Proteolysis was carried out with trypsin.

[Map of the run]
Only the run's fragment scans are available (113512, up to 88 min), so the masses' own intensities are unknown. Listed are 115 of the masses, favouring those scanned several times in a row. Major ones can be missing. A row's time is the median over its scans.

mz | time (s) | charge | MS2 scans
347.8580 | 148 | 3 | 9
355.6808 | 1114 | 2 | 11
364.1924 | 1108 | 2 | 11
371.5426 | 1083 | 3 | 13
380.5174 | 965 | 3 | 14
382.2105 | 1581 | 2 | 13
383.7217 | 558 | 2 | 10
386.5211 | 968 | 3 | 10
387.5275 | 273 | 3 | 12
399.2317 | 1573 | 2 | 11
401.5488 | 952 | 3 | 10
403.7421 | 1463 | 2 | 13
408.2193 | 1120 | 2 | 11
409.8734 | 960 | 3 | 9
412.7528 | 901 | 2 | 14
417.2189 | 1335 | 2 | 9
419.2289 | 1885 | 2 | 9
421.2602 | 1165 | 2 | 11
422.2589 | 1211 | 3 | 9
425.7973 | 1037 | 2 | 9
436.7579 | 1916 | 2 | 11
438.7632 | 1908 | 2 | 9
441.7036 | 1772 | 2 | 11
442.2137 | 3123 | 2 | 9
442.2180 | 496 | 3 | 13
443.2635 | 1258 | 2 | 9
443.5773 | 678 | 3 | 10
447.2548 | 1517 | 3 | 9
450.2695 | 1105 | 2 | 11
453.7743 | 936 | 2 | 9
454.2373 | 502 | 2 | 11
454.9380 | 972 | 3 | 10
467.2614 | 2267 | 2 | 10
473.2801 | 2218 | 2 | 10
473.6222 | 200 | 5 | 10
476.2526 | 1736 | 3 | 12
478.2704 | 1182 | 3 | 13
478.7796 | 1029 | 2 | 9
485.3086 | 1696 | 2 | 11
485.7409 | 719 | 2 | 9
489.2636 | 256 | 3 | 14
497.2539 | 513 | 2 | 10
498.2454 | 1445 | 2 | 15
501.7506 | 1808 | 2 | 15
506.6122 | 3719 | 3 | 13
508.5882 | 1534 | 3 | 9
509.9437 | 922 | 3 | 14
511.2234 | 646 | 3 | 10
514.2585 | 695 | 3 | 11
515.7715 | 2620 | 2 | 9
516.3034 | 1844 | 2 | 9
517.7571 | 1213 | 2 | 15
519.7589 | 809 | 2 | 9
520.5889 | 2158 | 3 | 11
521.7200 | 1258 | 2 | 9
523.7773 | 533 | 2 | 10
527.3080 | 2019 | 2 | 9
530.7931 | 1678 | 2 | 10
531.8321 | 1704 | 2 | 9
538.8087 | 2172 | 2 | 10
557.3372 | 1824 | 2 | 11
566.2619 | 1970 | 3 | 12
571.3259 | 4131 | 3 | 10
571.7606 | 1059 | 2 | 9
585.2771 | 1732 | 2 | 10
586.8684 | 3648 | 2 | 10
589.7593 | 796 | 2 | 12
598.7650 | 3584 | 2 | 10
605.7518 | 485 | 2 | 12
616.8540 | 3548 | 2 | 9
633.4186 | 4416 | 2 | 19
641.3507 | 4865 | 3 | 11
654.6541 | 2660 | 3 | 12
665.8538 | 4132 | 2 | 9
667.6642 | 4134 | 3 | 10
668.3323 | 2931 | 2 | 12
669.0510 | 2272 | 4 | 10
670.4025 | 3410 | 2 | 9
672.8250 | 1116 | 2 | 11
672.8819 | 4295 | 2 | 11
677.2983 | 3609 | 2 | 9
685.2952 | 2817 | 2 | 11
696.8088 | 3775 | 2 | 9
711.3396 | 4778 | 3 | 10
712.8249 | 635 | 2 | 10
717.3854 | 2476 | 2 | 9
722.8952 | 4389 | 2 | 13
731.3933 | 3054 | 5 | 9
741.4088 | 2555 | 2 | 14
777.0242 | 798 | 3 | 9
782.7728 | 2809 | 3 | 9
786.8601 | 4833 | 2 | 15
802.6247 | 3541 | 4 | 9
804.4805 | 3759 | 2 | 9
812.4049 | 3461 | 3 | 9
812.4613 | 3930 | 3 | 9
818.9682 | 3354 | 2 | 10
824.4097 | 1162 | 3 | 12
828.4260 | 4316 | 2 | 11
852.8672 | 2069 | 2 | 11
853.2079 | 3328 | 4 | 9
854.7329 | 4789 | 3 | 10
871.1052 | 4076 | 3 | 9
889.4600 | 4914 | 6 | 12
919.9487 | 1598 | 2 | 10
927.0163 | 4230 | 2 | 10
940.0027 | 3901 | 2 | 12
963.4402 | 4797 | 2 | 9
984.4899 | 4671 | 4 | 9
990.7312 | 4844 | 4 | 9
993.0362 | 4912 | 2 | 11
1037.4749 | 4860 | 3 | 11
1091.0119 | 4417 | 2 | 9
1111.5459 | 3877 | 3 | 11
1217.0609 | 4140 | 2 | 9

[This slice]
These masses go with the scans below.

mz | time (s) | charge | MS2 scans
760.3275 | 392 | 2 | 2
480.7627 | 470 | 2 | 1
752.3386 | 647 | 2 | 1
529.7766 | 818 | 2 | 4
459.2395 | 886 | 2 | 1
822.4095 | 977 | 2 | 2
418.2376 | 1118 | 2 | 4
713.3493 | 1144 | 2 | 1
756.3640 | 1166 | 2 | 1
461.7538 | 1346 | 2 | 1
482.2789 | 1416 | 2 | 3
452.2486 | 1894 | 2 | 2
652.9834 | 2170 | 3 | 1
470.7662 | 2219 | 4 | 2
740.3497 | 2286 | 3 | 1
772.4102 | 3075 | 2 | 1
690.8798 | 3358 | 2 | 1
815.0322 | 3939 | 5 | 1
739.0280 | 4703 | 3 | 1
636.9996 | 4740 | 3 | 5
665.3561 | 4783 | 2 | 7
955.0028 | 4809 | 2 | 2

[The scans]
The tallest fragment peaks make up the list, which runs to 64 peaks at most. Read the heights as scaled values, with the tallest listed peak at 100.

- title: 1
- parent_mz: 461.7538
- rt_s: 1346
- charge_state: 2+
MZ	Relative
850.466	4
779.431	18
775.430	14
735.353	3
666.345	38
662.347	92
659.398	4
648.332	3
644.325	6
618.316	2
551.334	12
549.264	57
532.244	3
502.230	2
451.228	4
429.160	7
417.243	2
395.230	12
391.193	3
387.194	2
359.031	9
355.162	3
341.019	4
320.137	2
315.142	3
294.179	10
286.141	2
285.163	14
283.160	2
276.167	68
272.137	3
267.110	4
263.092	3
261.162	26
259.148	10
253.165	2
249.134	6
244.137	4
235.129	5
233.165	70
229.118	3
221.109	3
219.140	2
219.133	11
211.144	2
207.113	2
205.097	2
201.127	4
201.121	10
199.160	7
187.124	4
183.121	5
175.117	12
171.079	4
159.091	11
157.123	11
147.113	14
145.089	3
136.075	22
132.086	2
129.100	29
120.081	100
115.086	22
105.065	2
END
ID: FLISADTR (very high)
Interpreted peaks: 120.081 is F immonium; 175.117 is y1; 201.121 is internal-IS; 233.165 is a2; 261.162 is b2; 276.167 is y2; 391.193 is y3; 549.264 is y5; 662.347 is y6; 775.430 is y7

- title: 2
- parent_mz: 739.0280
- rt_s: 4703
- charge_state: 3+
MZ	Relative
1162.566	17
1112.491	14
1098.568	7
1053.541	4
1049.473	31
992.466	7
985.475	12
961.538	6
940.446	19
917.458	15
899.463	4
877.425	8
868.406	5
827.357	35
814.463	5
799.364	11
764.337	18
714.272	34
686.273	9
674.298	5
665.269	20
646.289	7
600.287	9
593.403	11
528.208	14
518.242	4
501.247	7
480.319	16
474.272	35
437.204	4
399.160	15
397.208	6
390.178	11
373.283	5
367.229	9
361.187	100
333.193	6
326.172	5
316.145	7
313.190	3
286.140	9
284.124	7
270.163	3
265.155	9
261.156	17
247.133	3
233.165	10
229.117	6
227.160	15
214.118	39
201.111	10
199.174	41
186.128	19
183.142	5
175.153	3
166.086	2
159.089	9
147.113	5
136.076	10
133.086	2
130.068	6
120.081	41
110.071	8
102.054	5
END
ID: LIPGEDEWILGDLVM(+15.99)QHAY (very high)
Interpreted peaks: 102.054 is E immonium; 110.071 is H immonium; 136.076 is Y immonium; 159.089 is W immonium; 390.178 is y3; 518.242 is y4; 665.269 is y5; 764.337 is y6; 877.425 is y7; 940.446 is b8; 985.475 is y9-CH4SO; 992.466 is y8; 1049.473 is y9; 1053.541 is b9; 1098.568 is y10-CH4SO; 1162.566 is y10

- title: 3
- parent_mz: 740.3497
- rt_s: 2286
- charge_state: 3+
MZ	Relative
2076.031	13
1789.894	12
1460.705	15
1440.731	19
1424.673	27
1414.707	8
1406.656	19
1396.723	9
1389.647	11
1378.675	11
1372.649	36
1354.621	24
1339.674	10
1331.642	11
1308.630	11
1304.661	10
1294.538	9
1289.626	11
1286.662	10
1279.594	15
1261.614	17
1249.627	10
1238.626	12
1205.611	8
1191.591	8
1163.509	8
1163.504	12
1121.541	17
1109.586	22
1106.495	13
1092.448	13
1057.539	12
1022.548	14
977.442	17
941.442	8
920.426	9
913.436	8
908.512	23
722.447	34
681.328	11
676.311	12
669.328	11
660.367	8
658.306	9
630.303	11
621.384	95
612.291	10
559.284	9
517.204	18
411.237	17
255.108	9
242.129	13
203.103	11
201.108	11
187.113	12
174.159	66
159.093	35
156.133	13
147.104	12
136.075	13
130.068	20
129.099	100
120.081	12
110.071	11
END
ID: GN(+0.98)GAEYSVTTESNWTPIHVR (high)
Interpreted peaks: 110.071 is H immonium; 136.075 is Y immonium; 159.093 is W immonium; 517.204 is internal-ESNW; 621.384 is y5; 908.512 is y7; 1022.548 is y8; 1092.448 is b11-H2O; 1109.586 is y9; 1238.626 is y10; 1339.674 is y11; 1440.731 is y12; 1789.894 is y15

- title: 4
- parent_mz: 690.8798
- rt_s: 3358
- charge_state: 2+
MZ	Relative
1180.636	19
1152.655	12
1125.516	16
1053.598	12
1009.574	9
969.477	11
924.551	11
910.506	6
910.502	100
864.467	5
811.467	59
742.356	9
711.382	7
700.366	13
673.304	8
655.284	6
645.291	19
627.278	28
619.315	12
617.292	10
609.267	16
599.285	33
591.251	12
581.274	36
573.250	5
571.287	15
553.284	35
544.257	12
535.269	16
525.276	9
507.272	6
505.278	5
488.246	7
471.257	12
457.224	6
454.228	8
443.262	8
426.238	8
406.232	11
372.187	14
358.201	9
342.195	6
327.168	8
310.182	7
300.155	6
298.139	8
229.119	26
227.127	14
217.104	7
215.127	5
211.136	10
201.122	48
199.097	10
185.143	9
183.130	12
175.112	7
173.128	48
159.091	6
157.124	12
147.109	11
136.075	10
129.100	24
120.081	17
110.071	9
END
ID: SLGNVPLFFTSAK (high)
Interpreted peaks: 120.081 is F immonium; 173.128 is a2; 201.122 is b2; 372.187 is b4; 406.232 is y4; 443.262 is a5; 454.228 is b5-NH3; 471.257 is b5; 505.278 is internal-PLFF; 700.366 is y6; 910.502 is y8; 1009.574 is y9; 1180.636 is y11

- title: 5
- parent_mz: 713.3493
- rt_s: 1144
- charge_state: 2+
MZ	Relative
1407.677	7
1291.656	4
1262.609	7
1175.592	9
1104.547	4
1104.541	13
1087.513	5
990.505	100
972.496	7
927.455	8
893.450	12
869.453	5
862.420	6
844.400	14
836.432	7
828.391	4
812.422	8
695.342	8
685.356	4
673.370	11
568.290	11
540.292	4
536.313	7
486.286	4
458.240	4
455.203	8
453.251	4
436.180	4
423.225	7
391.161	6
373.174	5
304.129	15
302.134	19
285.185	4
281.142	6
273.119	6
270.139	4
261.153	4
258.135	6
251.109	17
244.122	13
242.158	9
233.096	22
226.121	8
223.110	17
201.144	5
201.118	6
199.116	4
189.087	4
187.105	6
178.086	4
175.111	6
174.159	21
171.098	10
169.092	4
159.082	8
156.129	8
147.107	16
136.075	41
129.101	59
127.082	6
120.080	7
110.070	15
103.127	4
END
ID: YSANPGYHLFEK (high)
Interpreted peaks: 110.070 is H immonium; 120.080 is F immonium; 129.101 is y1-H2O; 136.075 is Y immonium; 223.110 is a2; 233.096 is b2-H2O; 273.119 is internal-SAN; 304.129 is b3-H2O; 423.225 is y3; 436.180 is b4; 455.203 is internal-PGYH; 536.313 is y4; 568.290 is internal-PGYHL; 673.370 is y5; 836.432 is y6; 893.450 is y7; 972.496 is y8-H2O; 990.505 is y8; 1087.513 is y9-NH3; 1104.547 is y9; 1175.592 is y10; 1262.609 is y11

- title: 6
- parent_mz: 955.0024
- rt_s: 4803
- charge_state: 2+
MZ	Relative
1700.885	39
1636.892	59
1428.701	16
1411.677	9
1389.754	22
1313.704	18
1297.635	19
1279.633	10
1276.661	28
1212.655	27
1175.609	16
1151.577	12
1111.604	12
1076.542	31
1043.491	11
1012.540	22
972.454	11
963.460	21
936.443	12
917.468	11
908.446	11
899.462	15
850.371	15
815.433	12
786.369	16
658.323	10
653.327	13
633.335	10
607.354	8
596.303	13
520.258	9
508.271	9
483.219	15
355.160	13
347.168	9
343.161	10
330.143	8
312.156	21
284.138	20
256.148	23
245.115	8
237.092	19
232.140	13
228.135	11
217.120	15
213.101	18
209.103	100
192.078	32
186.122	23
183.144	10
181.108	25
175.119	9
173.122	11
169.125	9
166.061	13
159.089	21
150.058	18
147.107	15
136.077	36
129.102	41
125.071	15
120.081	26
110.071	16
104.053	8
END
ID: AHPDVLTVLLQM(+15.99)LDDGR (high)
Interpreted peaks: 104.053 is M immonium; 110.071 is H immonium; 175.119 is y1; 181.108 is a2; 209.103 is b2; 232.140 is y2; 312.156 is internal-PDV; 330.143 is y3-NH3; 347.168 is y3; 633.335 is b6; 850.371 is y7; 899.462 is y8-CH4SO; 963.460 is y8; 1012.540 is y9-CH4SO; 1076.542 is y9; 1111.604 is y10-CH4SO; 1175.609 is y10; 1212.655 is y11-CH4SO; 1276.661 is y11; 1389.754 is y12; 1636.892 is y15-CH4SO; 1700.885 is y15

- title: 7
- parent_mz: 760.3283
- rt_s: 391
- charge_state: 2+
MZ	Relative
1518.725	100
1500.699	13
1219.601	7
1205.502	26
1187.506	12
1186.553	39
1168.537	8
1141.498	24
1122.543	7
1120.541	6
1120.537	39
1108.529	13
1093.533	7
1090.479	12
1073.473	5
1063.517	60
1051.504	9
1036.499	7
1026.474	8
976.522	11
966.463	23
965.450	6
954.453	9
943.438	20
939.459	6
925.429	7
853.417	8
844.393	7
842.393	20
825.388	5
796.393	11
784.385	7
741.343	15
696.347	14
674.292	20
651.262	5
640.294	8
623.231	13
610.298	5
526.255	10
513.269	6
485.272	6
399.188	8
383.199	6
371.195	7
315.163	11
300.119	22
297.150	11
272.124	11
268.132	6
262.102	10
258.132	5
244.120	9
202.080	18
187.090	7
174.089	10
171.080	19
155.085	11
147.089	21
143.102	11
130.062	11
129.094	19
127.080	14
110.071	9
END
ID: NSIDM(+15.99)TTTNSYEK (high)
Interpreted peaks: 174.089 is a2; 202.080 is b2; 315.163 is b3; 526.255 is y4; 640.294 is y5; 741.343 is y6; 842.393 is y7; 925.429 is y8-H2O; 943.438 is y8; 1026.474 is y9-CH4SO; 1090.479 is y9; 1141.498 is y10-CH4SO; 1187.506 is y10-H2O; 1205.502 is y10

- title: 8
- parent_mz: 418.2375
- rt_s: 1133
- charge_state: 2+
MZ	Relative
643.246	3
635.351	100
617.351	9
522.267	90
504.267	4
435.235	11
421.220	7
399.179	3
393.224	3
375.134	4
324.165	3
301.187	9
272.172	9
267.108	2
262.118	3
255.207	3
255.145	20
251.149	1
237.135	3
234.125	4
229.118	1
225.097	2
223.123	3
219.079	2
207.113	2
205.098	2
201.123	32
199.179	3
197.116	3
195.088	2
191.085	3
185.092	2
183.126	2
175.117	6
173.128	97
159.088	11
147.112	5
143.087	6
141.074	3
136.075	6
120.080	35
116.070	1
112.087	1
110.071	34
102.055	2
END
ID: SLISYPR (high)
Interpreted peaks: 112.087 is R-NH3 immonium; 136.075 is Y immonium; 173.128 is a2; 175.117 is y1; 201.123 is b2; 255.145 is y2-NH3; 272.172 is y2; 435.235 is y3; 522.267 is y4; 635.351 is y5

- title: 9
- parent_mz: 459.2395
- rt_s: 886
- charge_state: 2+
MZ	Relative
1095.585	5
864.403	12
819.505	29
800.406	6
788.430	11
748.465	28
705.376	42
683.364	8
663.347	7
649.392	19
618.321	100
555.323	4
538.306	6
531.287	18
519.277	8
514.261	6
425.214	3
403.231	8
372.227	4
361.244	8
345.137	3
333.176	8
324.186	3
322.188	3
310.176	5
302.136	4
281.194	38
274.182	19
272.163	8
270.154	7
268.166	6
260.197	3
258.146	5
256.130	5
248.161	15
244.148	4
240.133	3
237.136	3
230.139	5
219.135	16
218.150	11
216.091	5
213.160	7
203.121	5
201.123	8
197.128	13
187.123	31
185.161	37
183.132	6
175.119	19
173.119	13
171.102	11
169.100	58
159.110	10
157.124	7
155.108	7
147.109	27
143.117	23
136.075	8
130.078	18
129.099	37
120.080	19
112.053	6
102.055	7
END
ID: (+42.01)-SGLSQEVR (high)
Interpreted peaks: 102.055 is a1; 175.119 is y1; 240.133 is internal-GLS-H2O; 258.146 is internal-GLS; 272.163 is a3; 274.182 is y2; 403.231 is y3; 514.261 is y4-NH3; 531.287 is y4; 618.321 is y5; 788.430 is y7

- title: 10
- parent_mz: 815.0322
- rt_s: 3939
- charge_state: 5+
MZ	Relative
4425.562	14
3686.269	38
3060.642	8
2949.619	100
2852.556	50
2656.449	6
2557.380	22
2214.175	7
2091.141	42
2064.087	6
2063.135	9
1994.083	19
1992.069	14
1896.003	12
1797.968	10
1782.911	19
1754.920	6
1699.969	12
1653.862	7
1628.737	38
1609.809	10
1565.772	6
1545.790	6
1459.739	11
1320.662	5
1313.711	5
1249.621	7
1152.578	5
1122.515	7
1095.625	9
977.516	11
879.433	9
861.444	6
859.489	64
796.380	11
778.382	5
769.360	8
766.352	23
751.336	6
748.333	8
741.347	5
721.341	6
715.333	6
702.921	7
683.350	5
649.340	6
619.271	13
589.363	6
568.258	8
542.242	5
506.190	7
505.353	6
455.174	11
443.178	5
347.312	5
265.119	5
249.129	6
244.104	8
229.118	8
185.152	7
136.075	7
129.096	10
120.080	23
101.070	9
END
ID: M(+15.99)TQELFLDQPPVVTELFNHDAPKPLVHVPLVSQTSK (high)
Interpreted peaks: 101.070 is Q immonium; 120.080 is F immonium; 229.118 is internal-LD; 506.190 is b4; 619.271 is b5; 649.340 is y6; 702.921 is y13++; 748.333 is b6-H2O; 766.352 is b6; 859.489 is y8; 879.433 is b7; 1095.625 is y10; 1122.515 is b9; 2214.175 is y20; 2557.380 is y23; 2656.449 is y24; 2852.556 is y26; 2949.619 is y27; 3060.642 is y28-NH3

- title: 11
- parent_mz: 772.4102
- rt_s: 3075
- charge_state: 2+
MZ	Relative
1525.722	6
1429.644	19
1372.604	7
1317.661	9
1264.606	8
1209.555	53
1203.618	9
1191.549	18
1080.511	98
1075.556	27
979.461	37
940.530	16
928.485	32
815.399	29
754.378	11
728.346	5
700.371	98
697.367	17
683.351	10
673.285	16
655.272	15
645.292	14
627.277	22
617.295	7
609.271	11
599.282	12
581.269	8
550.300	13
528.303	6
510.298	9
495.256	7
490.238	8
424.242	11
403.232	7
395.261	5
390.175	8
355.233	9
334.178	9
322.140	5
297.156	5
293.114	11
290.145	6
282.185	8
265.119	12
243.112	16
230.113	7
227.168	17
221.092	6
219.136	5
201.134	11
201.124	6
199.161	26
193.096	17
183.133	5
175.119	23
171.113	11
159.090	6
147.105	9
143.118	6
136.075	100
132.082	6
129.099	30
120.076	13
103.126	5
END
ID: LLNQFLDPISNNR (very high)
Interpreted peaks: 175.119 is y1; 390.175 is internal-NQF; 490.238 is y4; 683.351 is y6-NH3; 700.371 is y6; 815.399 is y7; 928.485 is y8; 1075.556 is y9; 1203.618 is y10; 1317.661 is y11

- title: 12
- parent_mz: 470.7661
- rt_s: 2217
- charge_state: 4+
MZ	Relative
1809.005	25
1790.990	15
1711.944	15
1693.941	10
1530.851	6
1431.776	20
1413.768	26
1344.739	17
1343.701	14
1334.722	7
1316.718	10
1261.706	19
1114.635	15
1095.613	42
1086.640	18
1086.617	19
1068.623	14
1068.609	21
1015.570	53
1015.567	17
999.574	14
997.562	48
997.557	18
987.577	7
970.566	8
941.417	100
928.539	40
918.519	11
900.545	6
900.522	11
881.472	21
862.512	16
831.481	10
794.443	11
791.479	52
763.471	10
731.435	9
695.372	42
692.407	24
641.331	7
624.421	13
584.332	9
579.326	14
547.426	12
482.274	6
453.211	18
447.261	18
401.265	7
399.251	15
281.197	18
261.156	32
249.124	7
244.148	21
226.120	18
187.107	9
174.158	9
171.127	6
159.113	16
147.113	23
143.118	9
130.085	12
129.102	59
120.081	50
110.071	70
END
ID: APIRPDIVHSVFTSVNK (very high)
Interpreted peaks: 110.071 is H immonium; 120.081 is F immonium; 129.102 is y1-H2O; 130.085 is y1-NH3; 147.113 is y1; 261.156 is y2; 447.261 is y4; 482.274 is internal-IRPD; 579.326 is internal-PIRPD; 584.332 is b11-H2O++; 692.407 is internal-PIRPDI; 695.372 is y6; 794.443 is y7; 862.512 is b8; 881.472 is y8; 999.574 is b9; 1068.609 is b10-H2O; 1086.617 is b10; 1693.941 is y15-H2O; 1711.944 is y15; 1790.990 is y16-H2O; 1809.005 is y16

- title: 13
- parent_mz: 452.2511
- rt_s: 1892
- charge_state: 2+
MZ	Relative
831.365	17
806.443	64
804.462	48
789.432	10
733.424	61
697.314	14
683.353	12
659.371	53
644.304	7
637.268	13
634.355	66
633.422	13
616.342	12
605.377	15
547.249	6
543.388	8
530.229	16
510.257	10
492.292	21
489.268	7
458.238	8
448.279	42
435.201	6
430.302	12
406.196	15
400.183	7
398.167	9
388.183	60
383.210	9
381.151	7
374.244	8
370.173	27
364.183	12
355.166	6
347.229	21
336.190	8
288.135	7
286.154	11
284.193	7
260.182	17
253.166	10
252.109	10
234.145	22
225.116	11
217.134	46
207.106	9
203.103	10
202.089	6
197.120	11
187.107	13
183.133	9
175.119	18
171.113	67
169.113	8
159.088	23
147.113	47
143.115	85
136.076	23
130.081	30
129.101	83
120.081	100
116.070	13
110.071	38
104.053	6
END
ID: PFGLDNIK (very high)
Interpreted peaks: 120.081 is F immonium; 129.101 is y1-H2O; 147.113 is y1; 217.134 is a2; 374.244 is y3; 400.183 is internal-GLDN; 489.268 is y4; 644.304 is b6; 659.371 is y6; 806.443 is y7

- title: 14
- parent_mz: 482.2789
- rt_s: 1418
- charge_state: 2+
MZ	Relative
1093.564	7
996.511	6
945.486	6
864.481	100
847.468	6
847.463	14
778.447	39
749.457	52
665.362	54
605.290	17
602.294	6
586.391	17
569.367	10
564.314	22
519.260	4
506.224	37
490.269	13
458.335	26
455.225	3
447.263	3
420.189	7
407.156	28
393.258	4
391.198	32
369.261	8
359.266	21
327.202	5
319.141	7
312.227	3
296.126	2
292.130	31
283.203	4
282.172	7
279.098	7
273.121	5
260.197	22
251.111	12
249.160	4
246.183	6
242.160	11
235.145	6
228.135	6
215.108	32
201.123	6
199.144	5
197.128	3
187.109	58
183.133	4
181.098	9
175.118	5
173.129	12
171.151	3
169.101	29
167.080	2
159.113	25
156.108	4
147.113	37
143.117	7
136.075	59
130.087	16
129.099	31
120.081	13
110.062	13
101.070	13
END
ID: VDYQVVLK (very high)
Interpreted peaks: 101.070 is Q immonium; 130.087 is y1-NH3; 136.075 is Y immonium; 147.113 is y1; 187.109 is a2; 199.144 is internal-VV; 228.135 is internal-QV; 260.197 is y2; 279.098 is internal-DY; 292.130 is internal-YQ; 312.227 is internal-VVL; 327.202 is internal-QVV; 359.266 is y3; 391.198 is internal-YQV; 407.156 is internal-DYQ; 458.335 is y4; 490.269 is internal-YQVV; 506.224 is b4; 569.367 is y5-NH3; 586.391 is y5; 605.290 is b5; 749.457 is y6; 847.463 is y7-NH3; 864.481 is y7

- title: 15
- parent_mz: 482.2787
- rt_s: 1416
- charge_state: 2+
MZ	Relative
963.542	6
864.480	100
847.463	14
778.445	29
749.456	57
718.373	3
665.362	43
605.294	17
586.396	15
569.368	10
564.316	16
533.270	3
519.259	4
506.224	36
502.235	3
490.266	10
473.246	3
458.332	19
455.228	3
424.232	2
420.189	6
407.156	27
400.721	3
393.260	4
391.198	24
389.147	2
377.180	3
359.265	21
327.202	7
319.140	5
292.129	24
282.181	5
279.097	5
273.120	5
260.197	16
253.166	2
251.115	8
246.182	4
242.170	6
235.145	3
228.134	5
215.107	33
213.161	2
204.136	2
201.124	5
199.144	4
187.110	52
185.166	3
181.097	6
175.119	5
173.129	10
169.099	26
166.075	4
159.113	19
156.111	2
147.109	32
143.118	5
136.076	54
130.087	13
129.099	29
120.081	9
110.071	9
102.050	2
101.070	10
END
Same precursor as scan 14 and at about the same time. Recurring here: that scan's b4, b5, y2, y3, y4, y5, y6 and y7.
ID: VDYQVVLK (very high)
Interpreted peaks: 101.070 is Q immonium; 130.087 is y1-NH3; 136.076 is Y immonium; 185.166 is internal-VL-CO; 187.110 is a2; 199.144 is internal-VV; 213.161 is internal-VL; 228.134 is internal-QV; 260.197 is y2; 279.097 is internal-DY; 292.129 is internal-YQ; 327.202 is internal-QVV; 359.265 is y3; 391.198 is internal-YQV; 407.156 is internal-DYQ; 424.232 is y7-NH3++; 458.332 is y4; 490.266 is internal-YQVV; 506.224 is b4; 569.368 is y5-NH3; 586.396 is y5; 605.294 is b5; 749.456 is y6; 847.463 is y7-NH3; 864.480 is y7

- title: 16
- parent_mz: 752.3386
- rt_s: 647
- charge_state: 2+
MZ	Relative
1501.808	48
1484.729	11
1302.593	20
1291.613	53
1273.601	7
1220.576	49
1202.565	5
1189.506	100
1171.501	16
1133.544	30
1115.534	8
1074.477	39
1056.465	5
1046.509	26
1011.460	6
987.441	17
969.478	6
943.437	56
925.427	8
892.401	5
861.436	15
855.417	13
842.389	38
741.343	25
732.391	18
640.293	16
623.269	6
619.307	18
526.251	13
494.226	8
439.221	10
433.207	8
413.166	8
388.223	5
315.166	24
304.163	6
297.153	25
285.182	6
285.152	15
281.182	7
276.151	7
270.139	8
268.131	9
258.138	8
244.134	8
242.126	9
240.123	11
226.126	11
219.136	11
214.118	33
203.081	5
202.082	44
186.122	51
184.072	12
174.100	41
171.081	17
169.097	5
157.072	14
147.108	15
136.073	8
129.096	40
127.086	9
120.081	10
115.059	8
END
Against scan 7, this peptide measures about 15.98 Da lighter. The peaks in common include that scan's b2, b3, y4, y5, y6, y7 and y8. Moved by the same mass: scan 7's y9 to 1074.477, y10 to 1189.506.
ID: NSIDMTTTNSYEK (very high)
Interpreted peaks: 184.072 is b2-H2O; 202.082 is b2; 297.153 is b3-H2O; 315.166 is b3; 413.166 is b4-NH3; 439.221 is y3; 526.251 is y4; 623.269 is y5-NH3; 640.293 is y5; 741.343 is y6; 842.389 is y7; 925.427 is y8-H2O; 943.437 is y8; 1056.465 is y9-H2O; 1074.477 is y9; 1171.501 is y10-H2O; 1189.506 is y10; 1302.593 is y11
Probably co-isolated: NVASSGQELSVEER, charge 2, m/z 752.87; its peaks: 214.118 is b2; 304.163 is y2; 433.207 is y3; 619.307 is y5; 732.391 is y6; 861.436 is y7; 1046.509 is y9; 1133.544 is y10; 1220.576 is y11; 1291.613 is y12

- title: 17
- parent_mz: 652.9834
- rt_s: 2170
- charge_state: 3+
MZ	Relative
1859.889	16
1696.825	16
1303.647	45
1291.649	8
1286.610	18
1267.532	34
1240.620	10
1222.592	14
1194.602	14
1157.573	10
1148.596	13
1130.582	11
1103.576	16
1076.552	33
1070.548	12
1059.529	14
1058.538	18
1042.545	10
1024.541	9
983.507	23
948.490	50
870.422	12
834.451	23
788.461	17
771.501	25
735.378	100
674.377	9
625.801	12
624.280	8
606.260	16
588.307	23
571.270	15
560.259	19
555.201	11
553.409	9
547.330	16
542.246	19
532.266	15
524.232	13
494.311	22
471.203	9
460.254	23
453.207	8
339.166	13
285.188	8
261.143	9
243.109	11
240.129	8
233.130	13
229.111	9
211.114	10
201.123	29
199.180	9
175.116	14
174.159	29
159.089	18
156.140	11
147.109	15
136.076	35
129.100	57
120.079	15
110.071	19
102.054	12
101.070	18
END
ID: PYFDSQHVIDISHGWR (low)
Interpreted peaks: 101.070 is Q immonium; 110.071 is H immonium; 120.079 is F immonium; 136.076 is Y immonium; 159.089 is W immonium; 175.116 is y1; 233.130 is a2; 870.422 is y7; 983.507 is y8; 1696.825 is y14; 1859.889 is y15

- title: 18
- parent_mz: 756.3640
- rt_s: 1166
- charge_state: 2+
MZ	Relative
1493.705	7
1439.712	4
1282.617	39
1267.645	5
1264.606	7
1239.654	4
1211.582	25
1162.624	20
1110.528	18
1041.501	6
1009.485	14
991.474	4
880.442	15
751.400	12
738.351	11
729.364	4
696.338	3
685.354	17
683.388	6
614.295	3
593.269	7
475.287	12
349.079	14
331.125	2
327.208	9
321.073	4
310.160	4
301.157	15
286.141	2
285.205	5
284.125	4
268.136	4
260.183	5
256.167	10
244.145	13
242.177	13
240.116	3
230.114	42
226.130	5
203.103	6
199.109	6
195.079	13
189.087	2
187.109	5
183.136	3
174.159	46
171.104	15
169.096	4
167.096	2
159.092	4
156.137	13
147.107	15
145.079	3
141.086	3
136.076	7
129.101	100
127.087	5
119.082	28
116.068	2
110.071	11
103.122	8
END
ID: TQATTEEFESQLK (very high)
Interpreted peaks: 129.101 is y1-H2O; 230.114 is b2; 284.125 is b3-NH3; 475.287 is y4; 751.400 is y6; 880.442 is y7; 991.474 is y8-H2O; 1009.485 is y8; 1110.528 is y9; 1211.582 is y10; 1264.606 is y11-H2O; 1282.617 is y11

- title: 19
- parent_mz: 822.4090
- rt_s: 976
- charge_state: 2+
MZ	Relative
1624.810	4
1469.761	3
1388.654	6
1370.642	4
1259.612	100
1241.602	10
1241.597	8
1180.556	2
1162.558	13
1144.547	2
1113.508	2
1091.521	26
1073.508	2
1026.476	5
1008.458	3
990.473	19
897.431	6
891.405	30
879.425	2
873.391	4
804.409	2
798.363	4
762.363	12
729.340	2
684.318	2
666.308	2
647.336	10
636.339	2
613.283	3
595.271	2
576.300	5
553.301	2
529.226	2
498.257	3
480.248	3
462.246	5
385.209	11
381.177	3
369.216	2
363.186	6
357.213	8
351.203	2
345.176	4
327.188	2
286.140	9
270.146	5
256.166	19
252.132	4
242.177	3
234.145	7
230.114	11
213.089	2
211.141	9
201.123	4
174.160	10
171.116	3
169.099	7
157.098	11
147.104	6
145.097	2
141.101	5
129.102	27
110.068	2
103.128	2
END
ID: VGVEPATVEDANVESK (very high)
Interpreted peaks: 129.102 is a2; 141.101 is internal-PA-CO; 157.098 is b2; 169.099 is internal-PA; 201.123 is internal-TV; 234.145 is y2; 252.132 is internal-PAT-H2O; 256.166 is b3; 270.146 is internal-PAT; 286.140 is internal-GVE; 345.176 is y3-H2O; 357.213 is a4; 363.186 is y3; 369.216 is internal-PATV; 385.209 is b4; 498.257 is internal-PATVE; 553.301 is b6; 576.300 is y5; 613.283 is internal-PATVED; 636.339 is b7-H2O; 647.336 is y6; 762.363 is y7; 873.391 is y8-H2O; 891.405 is y8; 990.473 is y9; 1073.508 is y10-H2O; 1091.521 is y10; 1144.547 is y11-H2O; 1162.558 is y11; 1241.602 is y12-H2O; 1259.612 is y12; 1370.642 is y13-H2O; 1388.654 is y13

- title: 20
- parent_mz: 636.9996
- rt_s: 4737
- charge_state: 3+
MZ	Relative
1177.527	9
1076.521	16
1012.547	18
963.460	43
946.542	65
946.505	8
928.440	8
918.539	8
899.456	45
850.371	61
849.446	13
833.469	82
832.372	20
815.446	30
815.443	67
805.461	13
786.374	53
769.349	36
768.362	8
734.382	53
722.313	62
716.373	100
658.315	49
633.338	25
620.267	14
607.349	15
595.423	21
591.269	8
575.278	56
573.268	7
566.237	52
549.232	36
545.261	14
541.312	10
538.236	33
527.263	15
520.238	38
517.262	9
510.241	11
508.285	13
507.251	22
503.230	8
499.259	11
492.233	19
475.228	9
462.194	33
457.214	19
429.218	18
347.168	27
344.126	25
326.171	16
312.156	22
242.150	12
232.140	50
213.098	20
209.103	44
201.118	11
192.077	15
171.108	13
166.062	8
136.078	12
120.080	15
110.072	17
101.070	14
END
The same neutral mass as scan 6, at another charge. The peaks in common include scan 6's b2, b6, y2, y3, y7 and y8.
ID: AHPDVLTVLLQM(+15.99)LDDGR (very high)
Interpreted peaks: 101.070 is Q immonium; 110.072 is H immonium; 209.103 is b2; 232.140 is y2; 242.150 is internal-LQ; 312.156 is internal-PDV; 347.168 is y3; 462.194 is y4; 575.278 is y5; 633.338 is b6; 658.315 is y6-CH4SO; 716.373 is b7-H2O; 722.313 is y6; 734.382 is b7; 786.374 is y7-CH4SO; 815.443 is b8-H2O; 850.371 is y7; 899.456 is y8-CH4SO; 918.539 is a9; 946.542 is b9; 963.460 is y8; 1012.547 is y9-CH4SO

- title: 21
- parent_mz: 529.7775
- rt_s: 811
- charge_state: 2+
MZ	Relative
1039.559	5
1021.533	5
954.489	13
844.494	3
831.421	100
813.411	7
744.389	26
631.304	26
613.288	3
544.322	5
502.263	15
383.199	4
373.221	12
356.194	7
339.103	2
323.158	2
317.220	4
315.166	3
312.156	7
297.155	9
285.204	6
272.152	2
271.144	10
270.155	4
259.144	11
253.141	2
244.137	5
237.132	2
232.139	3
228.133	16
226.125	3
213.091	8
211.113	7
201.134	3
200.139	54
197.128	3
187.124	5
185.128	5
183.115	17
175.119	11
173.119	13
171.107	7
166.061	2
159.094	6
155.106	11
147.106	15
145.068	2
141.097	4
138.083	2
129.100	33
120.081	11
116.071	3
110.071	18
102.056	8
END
ID: NLSIEEPTR (very high)
Interpreted peaks: 102.056 is E immonium; 175.119 is y1; 200.139 is a2; 228.133 is b2; 297.155 is b3-H2O; 315.166 is b3; 356.194 is y3-NH3; 373.221 is y3; 502.263 is y4; 613.288 is y5-H2O; 631.304 is y5; 744.389 is y6; 813.411 is y7-H2O; 831.421 is y7

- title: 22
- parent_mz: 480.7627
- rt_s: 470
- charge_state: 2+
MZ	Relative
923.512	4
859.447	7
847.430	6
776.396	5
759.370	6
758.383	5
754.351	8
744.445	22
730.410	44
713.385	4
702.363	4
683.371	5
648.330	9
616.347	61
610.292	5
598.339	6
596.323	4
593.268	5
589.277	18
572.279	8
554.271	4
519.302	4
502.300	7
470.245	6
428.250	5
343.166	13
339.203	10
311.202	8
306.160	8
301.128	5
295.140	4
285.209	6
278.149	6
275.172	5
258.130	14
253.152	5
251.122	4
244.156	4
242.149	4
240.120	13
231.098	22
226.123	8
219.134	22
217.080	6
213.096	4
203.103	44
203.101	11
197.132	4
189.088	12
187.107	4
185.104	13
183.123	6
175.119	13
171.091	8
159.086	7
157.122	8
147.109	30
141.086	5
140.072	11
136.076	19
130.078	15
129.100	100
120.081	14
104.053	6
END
ID: SEKPAGLMK (very high)
Interpreted peaks: 104.053 is M immonium; 189.088 is a2; 217.080 is b2; 278.149 is y2; 519.302 is y5; 616.347 is y6; 683.371 is b7; 744.445 is y7

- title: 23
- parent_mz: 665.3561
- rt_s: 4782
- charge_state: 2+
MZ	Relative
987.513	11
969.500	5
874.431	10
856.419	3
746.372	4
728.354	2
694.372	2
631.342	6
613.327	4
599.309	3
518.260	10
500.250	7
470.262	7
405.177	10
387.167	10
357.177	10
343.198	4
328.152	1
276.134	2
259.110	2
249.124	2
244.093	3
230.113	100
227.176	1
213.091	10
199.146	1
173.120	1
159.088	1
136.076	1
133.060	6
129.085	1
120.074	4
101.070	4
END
ID: EFQIIDQLLPN (very high)
Interpreted peaks: 101.070 is Q immonium; 133.060 is y1; 227.176 is internal-II; 230.113 is y2; 244.093 is internal-DQ; 249.124 is a2; 259.110 is b2-H2O; 276.134 is internal-FQ; 343.198 is y3; 357.177 is internal-IDQ; 387.167 is b3-H2O; 405.177 is b3; 470.262 is internal-QIID; 500.250 is b4-H2O; 518.260 is b4; 631.342 is b5; 728.354 is b6-H2O; 746.372 is b6; 856.419 is b7-H2O; 874.431 is b7; 969.500 is b8-H2O; 987.513 is b8

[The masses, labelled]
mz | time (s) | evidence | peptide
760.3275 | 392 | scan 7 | NSIDM(+15.99)TTTNSYEK
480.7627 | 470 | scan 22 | SEKPAGLMK
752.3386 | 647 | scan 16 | NSIDMTTTNSYEK
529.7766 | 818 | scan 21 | NLSIEEPTR
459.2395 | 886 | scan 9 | (+42.01)-SGLSQEVR
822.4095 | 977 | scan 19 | VGVEPATVEDANVESK
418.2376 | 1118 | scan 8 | SLISYPR
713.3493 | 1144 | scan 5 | YSANPGYHLFEK
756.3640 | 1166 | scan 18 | TQATTEEFESQLK
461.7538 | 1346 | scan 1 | FLISADTR
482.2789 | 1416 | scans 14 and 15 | VDYQVVLK
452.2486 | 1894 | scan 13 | PFGLDNIK
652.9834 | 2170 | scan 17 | PYFDSQHVIDISHGWR (only a guess)
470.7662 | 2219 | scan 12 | APIRPDIVHSVFTSVNK
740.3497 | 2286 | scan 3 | GN(+0.98)GAEYSVTTESNWTPIHVR
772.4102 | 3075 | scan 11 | LLNQFLDPISNNR
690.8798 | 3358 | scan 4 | SLGNVPLFFTSAK
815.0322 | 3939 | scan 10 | M(+15.99)TQELFLDQPPVVTELFNHDAPKPLVHVPLVSQTSK
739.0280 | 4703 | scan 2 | LIPGEDEWILGDLVM(+15.99)QHAY
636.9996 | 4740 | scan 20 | AHPDVLTVLLQM(+15.99)LDDGR
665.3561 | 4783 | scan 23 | EFQIIDQLLPN
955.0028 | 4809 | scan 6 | AHPDVLTVLLQM(+15.99)LDDGR